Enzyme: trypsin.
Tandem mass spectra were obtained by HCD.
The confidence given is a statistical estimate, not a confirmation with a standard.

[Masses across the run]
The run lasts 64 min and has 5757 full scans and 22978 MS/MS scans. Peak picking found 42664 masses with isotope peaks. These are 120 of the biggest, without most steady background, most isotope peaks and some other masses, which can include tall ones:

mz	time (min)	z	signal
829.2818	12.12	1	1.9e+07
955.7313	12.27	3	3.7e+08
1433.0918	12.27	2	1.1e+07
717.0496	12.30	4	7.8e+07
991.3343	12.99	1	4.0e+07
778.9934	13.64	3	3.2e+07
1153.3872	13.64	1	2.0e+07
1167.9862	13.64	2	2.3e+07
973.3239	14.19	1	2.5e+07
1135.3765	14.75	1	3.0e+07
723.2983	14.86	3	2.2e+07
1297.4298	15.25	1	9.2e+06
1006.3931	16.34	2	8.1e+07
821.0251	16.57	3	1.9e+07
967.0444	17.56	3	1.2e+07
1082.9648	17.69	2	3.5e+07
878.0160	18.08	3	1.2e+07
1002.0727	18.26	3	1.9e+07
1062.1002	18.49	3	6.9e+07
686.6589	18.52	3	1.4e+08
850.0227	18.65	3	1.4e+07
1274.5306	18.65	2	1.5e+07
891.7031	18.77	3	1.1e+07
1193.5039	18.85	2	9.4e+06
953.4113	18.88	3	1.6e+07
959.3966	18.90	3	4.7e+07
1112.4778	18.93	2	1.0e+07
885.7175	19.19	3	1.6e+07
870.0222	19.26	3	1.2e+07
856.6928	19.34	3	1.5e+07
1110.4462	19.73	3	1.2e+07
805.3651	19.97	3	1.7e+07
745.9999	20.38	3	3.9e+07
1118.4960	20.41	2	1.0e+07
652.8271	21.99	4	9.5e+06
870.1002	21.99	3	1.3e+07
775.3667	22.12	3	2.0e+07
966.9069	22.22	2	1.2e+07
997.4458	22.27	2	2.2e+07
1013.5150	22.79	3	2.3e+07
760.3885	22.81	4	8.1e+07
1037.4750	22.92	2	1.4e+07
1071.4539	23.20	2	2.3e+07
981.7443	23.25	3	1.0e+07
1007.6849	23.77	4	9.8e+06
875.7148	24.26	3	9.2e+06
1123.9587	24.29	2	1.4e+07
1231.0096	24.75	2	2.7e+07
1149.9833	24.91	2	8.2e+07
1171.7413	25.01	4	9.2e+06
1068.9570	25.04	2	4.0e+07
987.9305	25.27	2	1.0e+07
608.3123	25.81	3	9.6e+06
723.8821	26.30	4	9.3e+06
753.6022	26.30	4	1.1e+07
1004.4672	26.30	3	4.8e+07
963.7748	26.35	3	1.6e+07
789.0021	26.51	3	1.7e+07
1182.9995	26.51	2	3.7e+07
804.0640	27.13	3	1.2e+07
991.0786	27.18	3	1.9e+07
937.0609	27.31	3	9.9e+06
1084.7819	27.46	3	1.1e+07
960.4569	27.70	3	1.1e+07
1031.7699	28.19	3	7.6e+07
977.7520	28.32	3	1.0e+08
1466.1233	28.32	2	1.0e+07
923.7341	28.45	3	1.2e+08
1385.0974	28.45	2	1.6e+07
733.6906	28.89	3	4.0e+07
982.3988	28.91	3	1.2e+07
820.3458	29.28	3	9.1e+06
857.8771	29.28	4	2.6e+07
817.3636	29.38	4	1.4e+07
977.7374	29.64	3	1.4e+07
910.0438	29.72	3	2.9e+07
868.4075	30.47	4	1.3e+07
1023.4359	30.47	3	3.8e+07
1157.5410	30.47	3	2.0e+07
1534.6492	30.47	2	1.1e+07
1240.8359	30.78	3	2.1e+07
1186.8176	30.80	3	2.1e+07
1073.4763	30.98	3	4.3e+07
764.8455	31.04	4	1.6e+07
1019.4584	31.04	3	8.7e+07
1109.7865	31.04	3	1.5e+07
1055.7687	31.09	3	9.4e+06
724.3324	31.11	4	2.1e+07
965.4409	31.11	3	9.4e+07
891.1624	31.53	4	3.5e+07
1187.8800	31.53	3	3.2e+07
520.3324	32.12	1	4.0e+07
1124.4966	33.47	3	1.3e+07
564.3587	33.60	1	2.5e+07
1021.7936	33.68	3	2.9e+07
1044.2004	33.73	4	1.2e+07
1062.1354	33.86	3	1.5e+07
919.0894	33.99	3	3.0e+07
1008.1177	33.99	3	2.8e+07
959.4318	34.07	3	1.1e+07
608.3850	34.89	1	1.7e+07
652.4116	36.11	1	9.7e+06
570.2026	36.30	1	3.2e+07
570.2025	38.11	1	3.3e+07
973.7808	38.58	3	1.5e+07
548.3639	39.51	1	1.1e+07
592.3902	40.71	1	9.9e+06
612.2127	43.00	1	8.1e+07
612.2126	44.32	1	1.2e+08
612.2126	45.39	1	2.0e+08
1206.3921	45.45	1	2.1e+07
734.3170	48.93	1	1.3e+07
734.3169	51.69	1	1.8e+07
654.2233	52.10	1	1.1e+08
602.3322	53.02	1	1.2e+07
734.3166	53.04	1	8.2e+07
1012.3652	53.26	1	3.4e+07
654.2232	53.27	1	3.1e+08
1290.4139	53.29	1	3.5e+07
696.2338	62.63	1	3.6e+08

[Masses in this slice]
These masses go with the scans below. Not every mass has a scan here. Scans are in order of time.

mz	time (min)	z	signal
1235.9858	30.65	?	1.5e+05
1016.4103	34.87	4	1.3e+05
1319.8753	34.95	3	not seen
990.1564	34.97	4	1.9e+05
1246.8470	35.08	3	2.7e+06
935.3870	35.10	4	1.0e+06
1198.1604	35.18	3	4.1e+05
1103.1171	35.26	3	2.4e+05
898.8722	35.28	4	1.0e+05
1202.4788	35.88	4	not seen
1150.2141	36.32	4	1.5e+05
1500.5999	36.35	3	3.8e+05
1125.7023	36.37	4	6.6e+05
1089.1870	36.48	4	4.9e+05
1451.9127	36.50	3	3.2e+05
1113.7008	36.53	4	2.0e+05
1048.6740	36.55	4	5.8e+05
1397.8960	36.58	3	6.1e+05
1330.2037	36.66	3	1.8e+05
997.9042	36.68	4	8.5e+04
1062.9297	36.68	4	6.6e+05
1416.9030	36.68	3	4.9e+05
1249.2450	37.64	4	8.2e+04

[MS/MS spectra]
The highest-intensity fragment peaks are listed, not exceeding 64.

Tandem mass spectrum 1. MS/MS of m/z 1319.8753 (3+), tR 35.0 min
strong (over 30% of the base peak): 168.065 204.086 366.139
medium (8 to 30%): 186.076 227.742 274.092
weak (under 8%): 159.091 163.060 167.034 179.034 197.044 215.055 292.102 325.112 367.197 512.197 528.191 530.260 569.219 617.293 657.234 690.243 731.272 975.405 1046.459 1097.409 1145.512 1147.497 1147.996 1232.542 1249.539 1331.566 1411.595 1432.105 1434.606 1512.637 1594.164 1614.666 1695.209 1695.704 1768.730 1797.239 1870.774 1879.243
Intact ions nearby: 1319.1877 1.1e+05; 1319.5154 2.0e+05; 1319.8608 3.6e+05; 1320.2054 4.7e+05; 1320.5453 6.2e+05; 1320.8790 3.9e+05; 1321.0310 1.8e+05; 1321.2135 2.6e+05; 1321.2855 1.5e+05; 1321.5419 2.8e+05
Fragment annotation: none
Proposed sequence: none found

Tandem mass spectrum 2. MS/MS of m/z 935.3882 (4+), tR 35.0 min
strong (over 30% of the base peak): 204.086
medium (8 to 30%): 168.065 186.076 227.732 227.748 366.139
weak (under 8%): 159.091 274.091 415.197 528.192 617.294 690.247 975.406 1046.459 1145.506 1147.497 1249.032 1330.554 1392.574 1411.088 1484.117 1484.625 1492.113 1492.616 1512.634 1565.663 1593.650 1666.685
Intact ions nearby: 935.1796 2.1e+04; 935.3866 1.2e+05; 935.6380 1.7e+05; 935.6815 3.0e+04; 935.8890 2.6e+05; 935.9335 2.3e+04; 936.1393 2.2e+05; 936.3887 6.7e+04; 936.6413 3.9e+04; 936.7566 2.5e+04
Fragment annotation: y5 617.294, y8 975.406, y10 1145.506, y12 1392.574, b3 415.197, HexNAc-2H2O 168.065, HexNAc-H2O 186.076, HexNAc 204.086, HexHexNAc 366.139, Hex2HexNAc 528.192, Y1²⁺ 1147.497, Y2²⁺ 1249.032, Y4²⁺ 1411.088, Y5²⁺ 1492.113, imm W 159.091, Y5²⁺+i 1492.616
Proposed sequence: LDWLGNC[+57.0215]SGLNDESYGYK, glycosylated (about 1648 Da of glycan, composition uncertain) [90%]

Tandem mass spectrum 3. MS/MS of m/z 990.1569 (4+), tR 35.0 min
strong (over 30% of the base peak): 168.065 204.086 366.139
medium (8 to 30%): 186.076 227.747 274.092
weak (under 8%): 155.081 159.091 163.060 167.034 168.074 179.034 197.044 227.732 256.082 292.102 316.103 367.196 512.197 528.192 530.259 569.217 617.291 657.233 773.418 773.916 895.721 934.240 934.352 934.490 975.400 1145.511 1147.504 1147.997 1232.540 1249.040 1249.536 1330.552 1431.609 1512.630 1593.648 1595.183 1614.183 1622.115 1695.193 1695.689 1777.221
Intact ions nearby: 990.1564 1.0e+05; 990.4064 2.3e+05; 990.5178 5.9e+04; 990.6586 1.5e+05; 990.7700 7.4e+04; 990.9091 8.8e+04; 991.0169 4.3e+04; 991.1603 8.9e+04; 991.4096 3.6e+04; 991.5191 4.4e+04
Fragment annotation: y3 367.196, y4 530.259, y5 617.291, y8 975.400, y10 1145.511, y11 1232.540, HexNAc-2H2O 168.065, HexNAc-H2O 186.076, HexNAc 204.086, HexHexNAc 366.139, Hex2HexNAc 528.192, Y1²⁺ 1147.504, Y2²⁺ 1249.040, imm W 159.091, Y1²⁺+i 1147.997, Y2²⁺+i 1249.536
Proposed sequence: LDWLGNC[+57.0215]SGLNDESYGYK plus an N-glycan near 1867 Da; its composition is open [90%]

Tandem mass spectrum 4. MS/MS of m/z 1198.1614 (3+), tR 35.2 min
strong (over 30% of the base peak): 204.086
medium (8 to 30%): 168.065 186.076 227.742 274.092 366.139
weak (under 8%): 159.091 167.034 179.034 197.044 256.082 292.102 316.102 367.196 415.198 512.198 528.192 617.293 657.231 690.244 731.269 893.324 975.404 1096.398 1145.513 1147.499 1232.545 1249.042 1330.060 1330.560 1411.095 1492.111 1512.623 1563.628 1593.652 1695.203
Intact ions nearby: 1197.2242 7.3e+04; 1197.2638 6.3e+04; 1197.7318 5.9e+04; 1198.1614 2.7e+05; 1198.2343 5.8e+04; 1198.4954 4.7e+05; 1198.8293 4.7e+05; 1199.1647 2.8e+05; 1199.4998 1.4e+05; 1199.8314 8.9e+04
Fragment annotation: y3 367.196, y5 617.293, y8 975.404, y10 1145.513, y11 1232.545, y14 1563.628, b3 415.198, HexNAc-2H2O 168.065, HexNAc-H2O 186.076, HexNAc 204.086, HexHexNAc 366.139, Hex2HexNAc 528.192, Y1²⁺ 1147.499, Y2²⁺ 1249.042, Y3²⁺ 1330.060, Y4²⁺ 1411.095, Y5²⁺ 1492.111, imm W 159.091, Y3²⁺+i 1330.560
Proposed sequence: LDWLGNC[+57.0215]SGLNDESYGYK plus an N-glycan near 1502 Da; its composition is open [90%]

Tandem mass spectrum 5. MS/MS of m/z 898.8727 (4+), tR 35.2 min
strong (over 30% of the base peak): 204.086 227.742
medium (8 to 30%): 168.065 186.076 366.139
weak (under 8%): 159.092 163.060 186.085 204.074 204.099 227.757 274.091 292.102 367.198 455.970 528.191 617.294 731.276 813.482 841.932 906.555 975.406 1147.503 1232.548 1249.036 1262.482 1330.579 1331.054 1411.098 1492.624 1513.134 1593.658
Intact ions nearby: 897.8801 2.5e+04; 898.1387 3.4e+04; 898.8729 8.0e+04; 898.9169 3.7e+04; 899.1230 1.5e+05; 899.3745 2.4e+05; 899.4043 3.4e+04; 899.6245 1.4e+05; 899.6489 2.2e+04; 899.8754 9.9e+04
Fragment annotation: y3 367.198, y5 617.294, y8 975.406, y11 1232.548, HexNAc-2H2O 168.065, HexNAc-H2O 186.076, HexNAc 204.086, HexHexNAc 366.139, Hex2HexNAc 528.191, Y1²⁺ 1147.503, Y2²⁺ 1249.036, Y4²⁺ 1411.098, imm W 159.092
Proposed sequence: LDWLGNC[+57.0215]SGLNDESYGYK, glycosylated (about 1502 Da of glycan, composition uncertain) [90%]

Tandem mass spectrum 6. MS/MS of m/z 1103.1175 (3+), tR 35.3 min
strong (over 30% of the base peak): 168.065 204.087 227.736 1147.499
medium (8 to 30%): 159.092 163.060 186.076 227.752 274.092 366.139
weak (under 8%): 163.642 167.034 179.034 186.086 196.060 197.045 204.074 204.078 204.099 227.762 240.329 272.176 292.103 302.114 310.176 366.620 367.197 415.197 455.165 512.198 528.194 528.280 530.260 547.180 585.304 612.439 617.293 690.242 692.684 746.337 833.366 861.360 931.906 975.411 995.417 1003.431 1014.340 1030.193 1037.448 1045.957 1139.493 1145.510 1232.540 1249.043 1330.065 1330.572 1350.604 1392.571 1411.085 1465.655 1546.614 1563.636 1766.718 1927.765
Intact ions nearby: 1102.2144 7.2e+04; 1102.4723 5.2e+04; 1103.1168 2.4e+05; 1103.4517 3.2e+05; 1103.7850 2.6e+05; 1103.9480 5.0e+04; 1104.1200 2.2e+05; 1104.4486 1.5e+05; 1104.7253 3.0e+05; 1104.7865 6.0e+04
Fragment annotation: y2 310.176, y3 367.197, y4 530.260, y5 617.293, y6 746.337, y7 861.360, y8 975.411, y10 1145.510, y11 1232.540, y12 1392.571, y14 1563.636, y16²⁺ 931.906, b3 415.197, b4 528.280, b5 585.304, b9 1003.431, y14-NH3 1546.614, b17-NH3 1927.765, HexNAc-2H2O 168.065, HexNAc-H2O 186.076, HexNAc 204.087, HexHexNAc 366.139, Hex2HexNAc 528.194, Y0²⁺ 1045.957, Y1²⁺ 1147.499, Y2²⁺ 1249.043, Y3²⁺ 1330.065, Y4²⁺ 1411.085, internal DW 302.114, imm W 159.092
Proposed sequence: LDWLGNC[+57.0215]SGLNDESYGYK plus an N-glycan near 1216 Da; its composition is open [90%]

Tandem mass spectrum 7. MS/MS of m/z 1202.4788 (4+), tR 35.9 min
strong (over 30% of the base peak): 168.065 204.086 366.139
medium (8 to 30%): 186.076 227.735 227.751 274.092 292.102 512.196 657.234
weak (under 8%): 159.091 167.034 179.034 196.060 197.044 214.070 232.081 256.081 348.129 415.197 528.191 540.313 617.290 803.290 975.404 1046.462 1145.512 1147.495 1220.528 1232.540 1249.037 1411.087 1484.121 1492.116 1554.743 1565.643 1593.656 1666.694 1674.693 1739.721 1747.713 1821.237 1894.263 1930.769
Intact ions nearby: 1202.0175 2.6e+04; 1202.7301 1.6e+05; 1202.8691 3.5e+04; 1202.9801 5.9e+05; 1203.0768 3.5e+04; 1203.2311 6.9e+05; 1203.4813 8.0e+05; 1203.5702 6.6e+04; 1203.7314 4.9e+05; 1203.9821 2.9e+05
Fragment annotation: y5 617.290, y8 975.404, y10 1145.512, y11 1232.540, b3 415.197, HexNAc-2H2O 168.065, HexNAc-H2O 186.076, HexNAc 204.086, NeuAc-H2O 274.092, NeuAc 292.102, HexHexNAc 366.139, HexHexNAcFuc 512.196, Hex2HexNAc 528.191, HexHexNAcNeuAc 657.234, Y1²⁺ 1147.495, Y1+Fuc²⁺ 1220.528, Y2²⁺ 1249.037, Y4²⁺ 1411.087, Y5²⁺ 1492.116, imm W 159.091
Proposed sequence: LDWLGN[+2715.9626]C[+57.0215]SGLNDESYGYK [90%]

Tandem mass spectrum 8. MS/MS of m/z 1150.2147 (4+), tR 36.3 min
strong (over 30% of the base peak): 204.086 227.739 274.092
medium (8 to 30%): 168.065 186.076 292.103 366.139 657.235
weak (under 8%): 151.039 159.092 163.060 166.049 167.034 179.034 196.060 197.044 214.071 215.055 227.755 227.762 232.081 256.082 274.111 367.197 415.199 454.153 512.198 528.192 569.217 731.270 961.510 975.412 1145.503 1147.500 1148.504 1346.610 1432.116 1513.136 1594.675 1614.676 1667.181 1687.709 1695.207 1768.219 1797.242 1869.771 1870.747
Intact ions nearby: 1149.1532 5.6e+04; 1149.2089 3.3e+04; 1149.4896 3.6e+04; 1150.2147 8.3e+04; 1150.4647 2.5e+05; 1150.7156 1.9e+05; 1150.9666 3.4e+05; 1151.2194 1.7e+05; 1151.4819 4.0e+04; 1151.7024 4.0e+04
Fragment annotation: none
Proposed sequence: not identified

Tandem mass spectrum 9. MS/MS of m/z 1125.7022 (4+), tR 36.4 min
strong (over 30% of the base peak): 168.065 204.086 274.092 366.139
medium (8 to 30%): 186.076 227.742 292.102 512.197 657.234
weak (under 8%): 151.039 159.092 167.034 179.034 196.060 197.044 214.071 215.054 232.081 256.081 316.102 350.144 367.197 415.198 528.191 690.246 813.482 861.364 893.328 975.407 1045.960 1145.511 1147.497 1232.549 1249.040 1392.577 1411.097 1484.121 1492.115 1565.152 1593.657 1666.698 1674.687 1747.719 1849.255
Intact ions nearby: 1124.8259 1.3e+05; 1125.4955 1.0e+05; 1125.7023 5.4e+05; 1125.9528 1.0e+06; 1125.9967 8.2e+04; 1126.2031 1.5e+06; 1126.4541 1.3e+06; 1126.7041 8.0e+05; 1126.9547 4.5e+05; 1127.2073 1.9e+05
Fragment annotation: y3 367.197, y7 861.364, y8 975.407, y10 1145.511, y11 1232.549, y12 1392.577, b3 415.198, HexNAc-2H2O 168.065, HexNAc-H2O 186.076, HexNAc 204.086, NeuAc-H2O 274.092, NeuAc 292.102, HexHexNAc 366.139, HexHexNAcFuc 512.197, Hex2HexNAc 528.191, HexHexNAcNeuAc 657.234, Y0²⁺ 1045.960, Y1²⁺ 1147.497, Y2²⁺ 1249.040, Y4²⁺ 1411.097, Y5²⁺ 1492.115, imm W 159.092
Proposed sequence: LDWLGNC[+57.0215]SGLNDESYGYK, glycosylated (about 2409 Da of glycan, composition uncertain) [90%]

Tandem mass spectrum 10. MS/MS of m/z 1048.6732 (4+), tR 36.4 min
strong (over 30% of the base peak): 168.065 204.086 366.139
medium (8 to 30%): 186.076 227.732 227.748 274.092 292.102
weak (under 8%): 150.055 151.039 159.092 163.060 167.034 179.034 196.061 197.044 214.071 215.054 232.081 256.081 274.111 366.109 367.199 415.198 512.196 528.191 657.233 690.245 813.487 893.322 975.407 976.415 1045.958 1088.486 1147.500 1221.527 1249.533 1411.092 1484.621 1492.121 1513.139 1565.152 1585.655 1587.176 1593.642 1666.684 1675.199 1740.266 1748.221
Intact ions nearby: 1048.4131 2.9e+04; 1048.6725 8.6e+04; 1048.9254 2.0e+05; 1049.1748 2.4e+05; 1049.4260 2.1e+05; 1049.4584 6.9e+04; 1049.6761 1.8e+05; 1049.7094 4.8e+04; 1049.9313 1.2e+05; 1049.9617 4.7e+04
Fragment annotation: y3 367.199, y8 975.407, y9 1088.486, b3 415.198, HexNAc-2H2O 168.065, HexNAc-H2O 186.076, HexNAc 204.086, NeuAc-H2O 274.092, NeuAc 292.102, HexHexNAc 366.139, HexHexNAcFuc 512.196, Hex2HexNAc 528.191, HexHexNAcNeuAc 657.233, Y0²⁺ 1045.958, Y1²⁺ 1147.500, Y4²⁺ 1411.092, Y5²⁺ 1492.121, imm W 159.092, y8+i 976.415
Proposed sequence: LDWLGN[+2100.7615]C[+57.0215]SGLNDESYGYK [90%]

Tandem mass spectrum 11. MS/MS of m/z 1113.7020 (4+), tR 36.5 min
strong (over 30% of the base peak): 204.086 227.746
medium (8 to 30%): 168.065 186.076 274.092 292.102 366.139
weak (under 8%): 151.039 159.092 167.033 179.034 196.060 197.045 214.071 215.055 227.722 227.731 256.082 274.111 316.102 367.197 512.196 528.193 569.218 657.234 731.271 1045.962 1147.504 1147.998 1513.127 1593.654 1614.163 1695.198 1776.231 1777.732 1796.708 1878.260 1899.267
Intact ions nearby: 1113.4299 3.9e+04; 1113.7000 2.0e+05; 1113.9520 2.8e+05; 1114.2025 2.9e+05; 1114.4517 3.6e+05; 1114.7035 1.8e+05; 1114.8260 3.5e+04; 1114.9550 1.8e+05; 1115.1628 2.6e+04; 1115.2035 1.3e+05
Fragment annotation: none
Proposed sequence: no confident match

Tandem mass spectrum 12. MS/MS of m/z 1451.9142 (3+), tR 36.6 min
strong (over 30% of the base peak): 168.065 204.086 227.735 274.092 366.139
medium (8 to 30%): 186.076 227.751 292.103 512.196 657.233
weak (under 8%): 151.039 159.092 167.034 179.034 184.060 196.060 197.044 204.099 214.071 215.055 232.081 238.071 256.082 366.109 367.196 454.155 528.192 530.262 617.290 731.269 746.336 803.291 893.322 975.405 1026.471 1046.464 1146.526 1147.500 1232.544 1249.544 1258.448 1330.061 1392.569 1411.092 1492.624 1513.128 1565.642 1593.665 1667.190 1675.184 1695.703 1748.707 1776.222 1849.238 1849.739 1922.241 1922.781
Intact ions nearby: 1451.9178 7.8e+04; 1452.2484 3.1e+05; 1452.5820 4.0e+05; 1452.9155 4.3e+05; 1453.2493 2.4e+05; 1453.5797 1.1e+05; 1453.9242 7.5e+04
Fragment annotation: y3 367.196, y4 530.262, y5 617.290, y6 746.336, y8 975.405, y11 1232.544, y12 1392.569, HexNAc-2H2O 168.065, HexNAc-H2O 186.076, HexNAc 204.086, NeuAc-H2O 274.092, NeuAc 292.103, HexHexNAc 366.139, HexHexNAcFuc 512.196, Hex2HexNAc 528.192, HexHexNAcNeuAc 657.233, Y1²⁺ 1147.500, Y3²⁺ 1330.061, Y4²⁺ 1411.092, imm W 159.092
Proposed sequence: LDWLGN[+2262.8143]C[+57.0215]SGLNDESYGYK [90%]

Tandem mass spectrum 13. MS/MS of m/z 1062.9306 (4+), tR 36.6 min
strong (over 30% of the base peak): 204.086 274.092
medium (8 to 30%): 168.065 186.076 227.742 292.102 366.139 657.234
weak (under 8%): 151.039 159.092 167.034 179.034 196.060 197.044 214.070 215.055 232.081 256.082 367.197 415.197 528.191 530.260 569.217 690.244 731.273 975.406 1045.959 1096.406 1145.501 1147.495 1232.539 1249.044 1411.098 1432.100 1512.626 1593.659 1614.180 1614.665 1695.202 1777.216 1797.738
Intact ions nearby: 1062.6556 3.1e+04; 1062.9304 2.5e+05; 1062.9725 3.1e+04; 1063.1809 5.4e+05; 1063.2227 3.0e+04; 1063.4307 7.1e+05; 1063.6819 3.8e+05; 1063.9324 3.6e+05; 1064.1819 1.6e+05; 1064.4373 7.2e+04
Fragment annotation: y3 367.197, y4 530.260, y8 975.406, y10 1145.501, y11 1232.539, b3 415.197, HexNAc-2H2O 168.065, HexNAc-H2O 186.076, HexNAc 204.086, NeuAc-H2O 274.092, NeuAc 292.102, HexHexNAc 366.139, Hex2HexNAc 528.191, HexHexNAcNeuAc 657.234, Y0²⁺ 1045.959, Y1²⁺ 1147.495, Y2²⁺ 1249.044, Y4²⁺ 1411.098, imm W 159.092
Proposed sequence: LDWLGN[+2157.7830]C[+57.0215]SGLNDESYGYK [90%]

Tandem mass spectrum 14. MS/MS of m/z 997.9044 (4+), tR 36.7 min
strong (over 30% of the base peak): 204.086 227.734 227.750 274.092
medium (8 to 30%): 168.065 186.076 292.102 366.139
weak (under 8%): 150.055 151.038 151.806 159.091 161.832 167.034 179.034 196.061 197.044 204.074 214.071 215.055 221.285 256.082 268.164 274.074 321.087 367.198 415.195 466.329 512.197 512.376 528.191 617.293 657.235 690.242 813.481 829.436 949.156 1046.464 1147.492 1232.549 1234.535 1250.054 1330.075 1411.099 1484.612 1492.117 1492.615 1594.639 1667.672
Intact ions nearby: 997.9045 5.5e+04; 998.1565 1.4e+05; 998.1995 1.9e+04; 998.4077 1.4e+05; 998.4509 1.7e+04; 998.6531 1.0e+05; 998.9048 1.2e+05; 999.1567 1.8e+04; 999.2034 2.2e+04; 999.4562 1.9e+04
Fragment annotation: y3 367.198, y5 617.293, y11 1232.549, b3 415.195, HexNAc-2H2O 168.065, HexNAc-H2O 186.076, HexNAc 204.086, NeuAc-H2O 274.092, NeuAc 292.102, HexHexNAc 366.139, HexHexNAcFuc 512.197, Hex2HexNAc 528.191, HexHexNAcNeuAc 657.235, Y1²⁺ 1147.492, Y3²⁺ 1330.075, Y4²⁺ 1411.099, Y5²⁺ 1492.117, imm W 159.091, Y5²⁺+i 1492.615
Proposed sequence: LDWLGN[+1897.6821]C[+57.0215]SGLNDESYGYK [90%]

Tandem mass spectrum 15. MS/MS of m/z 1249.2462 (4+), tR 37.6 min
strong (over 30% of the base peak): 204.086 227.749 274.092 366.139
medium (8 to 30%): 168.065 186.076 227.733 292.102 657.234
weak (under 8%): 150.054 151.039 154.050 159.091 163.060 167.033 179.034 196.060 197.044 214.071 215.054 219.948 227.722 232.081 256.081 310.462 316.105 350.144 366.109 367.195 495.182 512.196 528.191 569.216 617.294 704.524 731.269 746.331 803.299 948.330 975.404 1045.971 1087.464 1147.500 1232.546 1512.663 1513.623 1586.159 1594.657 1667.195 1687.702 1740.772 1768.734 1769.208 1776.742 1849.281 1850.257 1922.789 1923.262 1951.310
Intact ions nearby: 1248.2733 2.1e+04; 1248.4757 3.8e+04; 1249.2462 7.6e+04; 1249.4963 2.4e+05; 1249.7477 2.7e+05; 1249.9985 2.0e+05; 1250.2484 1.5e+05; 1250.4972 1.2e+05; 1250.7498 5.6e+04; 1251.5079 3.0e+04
Fragment annotation: y3 367.195, y5 617.294, y6 746.331, y8 975.404, y11 1232.546, HexNAc-2H2O 168.065, HexNAc-H2O 186.076, HexNAc 204.086, NeuAc-H2O 274.092, NeuAc 292.102, HexHexNAc 366.139, HexHexNAcFuc 512.196, Hex2HexNAc 528.191, HexHexNAcNeuAc 657.234, Y0²⁺ 1045.971, Y1²⁺ 1147.500, imm W 159.091
Proposed sequence: LDWLGNC[+57.0215]SGLNDESYGYK, glycosylated (about 2903 Da of glycan, composition uncertain) [90%]

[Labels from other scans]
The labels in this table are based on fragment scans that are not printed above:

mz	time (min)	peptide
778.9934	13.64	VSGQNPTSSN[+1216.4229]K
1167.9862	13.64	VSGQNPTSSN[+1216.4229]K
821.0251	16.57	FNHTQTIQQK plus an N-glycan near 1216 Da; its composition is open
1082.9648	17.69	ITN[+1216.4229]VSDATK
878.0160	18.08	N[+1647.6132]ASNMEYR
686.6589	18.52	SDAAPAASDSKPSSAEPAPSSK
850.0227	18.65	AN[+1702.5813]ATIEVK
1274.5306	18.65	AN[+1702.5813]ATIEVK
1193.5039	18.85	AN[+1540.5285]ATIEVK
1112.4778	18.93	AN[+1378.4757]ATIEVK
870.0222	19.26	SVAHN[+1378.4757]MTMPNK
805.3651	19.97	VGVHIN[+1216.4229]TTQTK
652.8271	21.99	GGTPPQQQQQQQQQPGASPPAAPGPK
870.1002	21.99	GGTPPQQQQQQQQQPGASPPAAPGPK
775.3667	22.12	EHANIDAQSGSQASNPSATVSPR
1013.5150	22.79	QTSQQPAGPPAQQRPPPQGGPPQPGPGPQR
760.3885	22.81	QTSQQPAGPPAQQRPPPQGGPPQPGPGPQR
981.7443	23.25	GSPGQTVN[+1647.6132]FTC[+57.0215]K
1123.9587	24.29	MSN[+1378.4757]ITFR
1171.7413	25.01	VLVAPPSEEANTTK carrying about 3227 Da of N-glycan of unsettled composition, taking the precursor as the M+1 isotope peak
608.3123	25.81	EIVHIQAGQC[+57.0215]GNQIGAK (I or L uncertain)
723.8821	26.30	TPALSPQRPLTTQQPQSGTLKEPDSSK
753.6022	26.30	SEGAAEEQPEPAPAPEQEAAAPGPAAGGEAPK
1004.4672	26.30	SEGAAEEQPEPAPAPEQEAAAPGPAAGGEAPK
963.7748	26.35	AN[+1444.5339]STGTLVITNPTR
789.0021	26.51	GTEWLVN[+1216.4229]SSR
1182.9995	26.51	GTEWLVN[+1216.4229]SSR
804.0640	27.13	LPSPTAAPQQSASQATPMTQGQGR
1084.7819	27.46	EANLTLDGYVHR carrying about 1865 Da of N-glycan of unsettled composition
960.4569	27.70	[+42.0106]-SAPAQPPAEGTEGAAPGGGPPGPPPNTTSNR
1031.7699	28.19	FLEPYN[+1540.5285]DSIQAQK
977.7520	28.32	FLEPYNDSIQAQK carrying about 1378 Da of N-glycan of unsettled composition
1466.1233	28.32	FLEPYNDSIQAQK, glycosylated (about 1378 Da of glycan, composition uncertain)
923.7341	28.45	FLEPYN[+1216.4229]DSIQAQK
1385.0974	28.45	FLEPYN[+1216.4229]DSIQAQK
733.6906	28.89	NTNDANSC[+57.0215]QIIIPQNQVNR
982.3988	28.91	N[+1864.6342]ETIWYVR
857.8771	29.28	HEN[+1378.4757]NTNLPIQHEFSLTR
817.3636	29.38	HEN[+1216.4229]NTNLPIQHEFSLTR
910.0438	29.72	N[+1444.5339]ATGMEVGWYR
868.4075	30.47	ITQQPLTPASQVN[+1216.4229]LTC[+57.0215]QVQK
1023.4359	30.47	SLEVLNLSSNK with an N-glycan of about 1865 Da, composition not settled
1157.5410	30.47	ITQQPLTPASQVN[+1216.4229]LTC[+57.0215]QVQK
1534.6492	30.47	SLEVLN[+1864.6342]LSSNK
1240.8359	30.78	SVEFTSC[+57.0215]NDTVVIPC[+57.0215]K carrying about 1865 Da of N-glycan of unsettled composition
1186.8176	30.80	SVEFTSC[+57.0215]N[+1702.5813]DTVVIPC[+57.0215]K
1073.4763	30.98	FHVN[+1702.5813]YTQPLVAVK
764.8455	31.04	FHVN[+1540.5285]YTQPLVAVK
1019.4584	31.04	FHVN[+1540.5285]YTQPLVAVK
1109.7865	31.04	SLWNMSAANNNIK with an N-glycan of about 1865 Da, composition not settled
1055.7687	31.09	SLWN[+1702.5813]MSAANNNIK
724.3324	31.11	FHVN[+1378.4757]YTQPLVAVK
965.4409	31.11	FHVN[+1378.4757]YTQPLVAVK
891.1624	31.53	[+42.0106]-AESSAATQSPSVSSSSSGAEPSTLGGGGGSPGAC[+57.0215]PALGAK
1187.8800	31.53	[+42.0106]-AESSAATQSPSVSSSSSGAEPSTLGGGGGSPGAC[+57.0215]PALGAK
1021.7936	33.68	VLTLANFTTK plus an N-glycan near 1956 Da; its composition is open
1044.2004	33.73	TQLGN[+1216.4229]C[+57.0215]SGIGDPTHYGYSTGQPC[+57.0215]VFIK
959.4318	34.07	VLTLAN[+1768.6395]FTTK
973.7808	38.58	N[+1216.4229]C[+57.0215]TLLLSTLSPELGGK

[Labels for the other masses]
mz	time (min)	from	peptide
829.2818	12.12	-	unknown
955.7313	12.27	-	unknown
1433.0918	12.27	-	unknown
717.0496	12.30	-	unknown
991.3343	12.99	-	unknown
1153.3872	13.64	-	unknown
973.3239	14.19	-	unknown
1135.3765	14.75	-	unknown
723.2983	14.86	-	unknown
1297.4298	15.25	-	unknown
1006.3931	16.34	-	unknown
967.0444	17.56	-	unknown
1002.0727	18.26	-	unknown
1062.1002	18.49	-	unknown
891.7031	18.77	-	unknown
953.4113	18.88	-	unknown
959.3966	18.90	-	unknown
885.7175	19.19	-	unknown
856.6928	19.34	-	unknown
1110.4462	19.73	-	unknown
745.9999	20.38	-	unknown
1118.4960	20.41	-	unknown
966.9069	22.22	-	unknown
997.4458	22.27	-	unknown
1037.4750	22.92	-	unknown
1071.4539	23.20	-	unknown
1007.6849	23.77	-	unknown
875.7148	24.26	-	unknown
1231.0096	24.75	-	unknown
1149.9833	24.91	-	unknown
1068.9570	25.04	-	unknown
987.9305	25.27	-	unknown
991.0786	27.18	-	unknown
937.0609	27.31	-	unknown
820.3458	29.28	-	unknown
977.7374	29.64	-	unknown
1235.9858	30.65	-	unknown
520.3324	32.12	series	likely an ethoxylated polymer, in a series with steps of C2H4O
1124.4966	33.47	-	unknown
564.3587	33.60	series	likely an ethoxylated polymer, in a series with steps of C2H4O
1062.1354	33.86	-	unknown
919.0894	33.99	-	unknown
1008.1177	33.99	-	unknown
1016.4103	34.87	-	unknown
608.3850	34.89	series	likely an ethoxylated polymer, in a series with steps of C2H4O
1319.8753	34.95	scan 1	unknown
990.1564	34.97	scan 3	LDWLGNC[+57.0215]SGLNDESYGYK with an N-glycan of about 1867 Da, composition not settled
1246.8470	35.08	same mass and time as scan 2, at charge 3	LDWLGNC[+57.0215]SGLNDESYGYK, glycosylated (about 1648 Da of glycan, composition uncertain)
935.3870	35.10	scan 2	LDWLGNC[+57.0215]SGLNDESYGYK, glycosylated (about 1648 Da of glycan, composition uncertain)
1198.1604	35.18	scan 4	LDWLGNC[+57.0215]SGLNDESYGYK, glycosylated (about 1502 Da of glycan, composition uncertain)
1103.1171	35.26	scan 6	LDWLGNC[+57.0215]SGLNDESYGYK with an N-glycan of about 1216 Da, composition not settled
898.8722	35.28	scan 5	LDWLGNC[+57.0215]SGLNDESYGYK with an N-glycan of about 1502 Da, composition not settled
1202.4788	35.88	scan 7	LDWLGN[+2715.9626]C[+57.0215]SGLNDESYGYK
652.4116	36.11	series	likely an ethoxylated polymer, in a series with steps of C2H4O
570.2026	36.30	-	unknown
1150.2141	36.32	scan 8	unknown
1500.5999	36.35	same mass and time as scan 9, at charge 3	LDWLGNC[+57.0215]SGLNDESYGYK plus an N-glycan near 2409 Da; its composition is open
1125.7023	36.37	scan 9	LDWLGNC[+57.0215]SGLNDESYGYK, glycosylated (about 2409 Da of glycan, composition uncertain)
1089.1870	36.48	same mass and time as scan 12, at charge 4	LDWLGN[+2262.8143]C[+57.0215]SGLNDESYGYK
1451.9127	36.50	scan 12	LDWLGN[+2262.8143]C[+57.0215]SGLNDESYGYK
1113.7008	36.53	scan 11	unknown
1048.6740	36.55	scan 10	LDWLGN[+2100.7615]C[+57.0215]SGLNDESYGYK
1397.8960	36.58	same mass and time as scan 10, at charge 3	LDWLGN[+2100.7615]C[+57.0215]SGLNDESYGYK
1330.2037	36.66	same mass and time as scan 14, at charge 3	LDWLGN[+1897.6821]C[+57.0215]SGLNDESYGYK
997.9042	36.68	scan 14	LDWLGN[+1897.6821]C[+57.0215]SGLNDESYGYK
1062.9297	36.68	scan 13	LDWLGN[+2157.7830]C[+57.0215]SGLNDESYGYK
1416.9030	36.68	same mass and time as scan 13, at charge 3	LDWLGN[+2157.7830]C[+57.0215]SGLNDESYGYK
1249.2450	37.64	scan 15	LDWLGNC[+57.0215]SGLNDESYGYK with an N-glycan of about 2903 Da, composition not settled
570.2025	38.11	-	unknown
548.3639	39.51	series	likely an ethoxylated polymer, in a series with steps of C2H4O
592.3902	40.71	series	likely an ethoxylated polymer, in a series with steps of C2H4O
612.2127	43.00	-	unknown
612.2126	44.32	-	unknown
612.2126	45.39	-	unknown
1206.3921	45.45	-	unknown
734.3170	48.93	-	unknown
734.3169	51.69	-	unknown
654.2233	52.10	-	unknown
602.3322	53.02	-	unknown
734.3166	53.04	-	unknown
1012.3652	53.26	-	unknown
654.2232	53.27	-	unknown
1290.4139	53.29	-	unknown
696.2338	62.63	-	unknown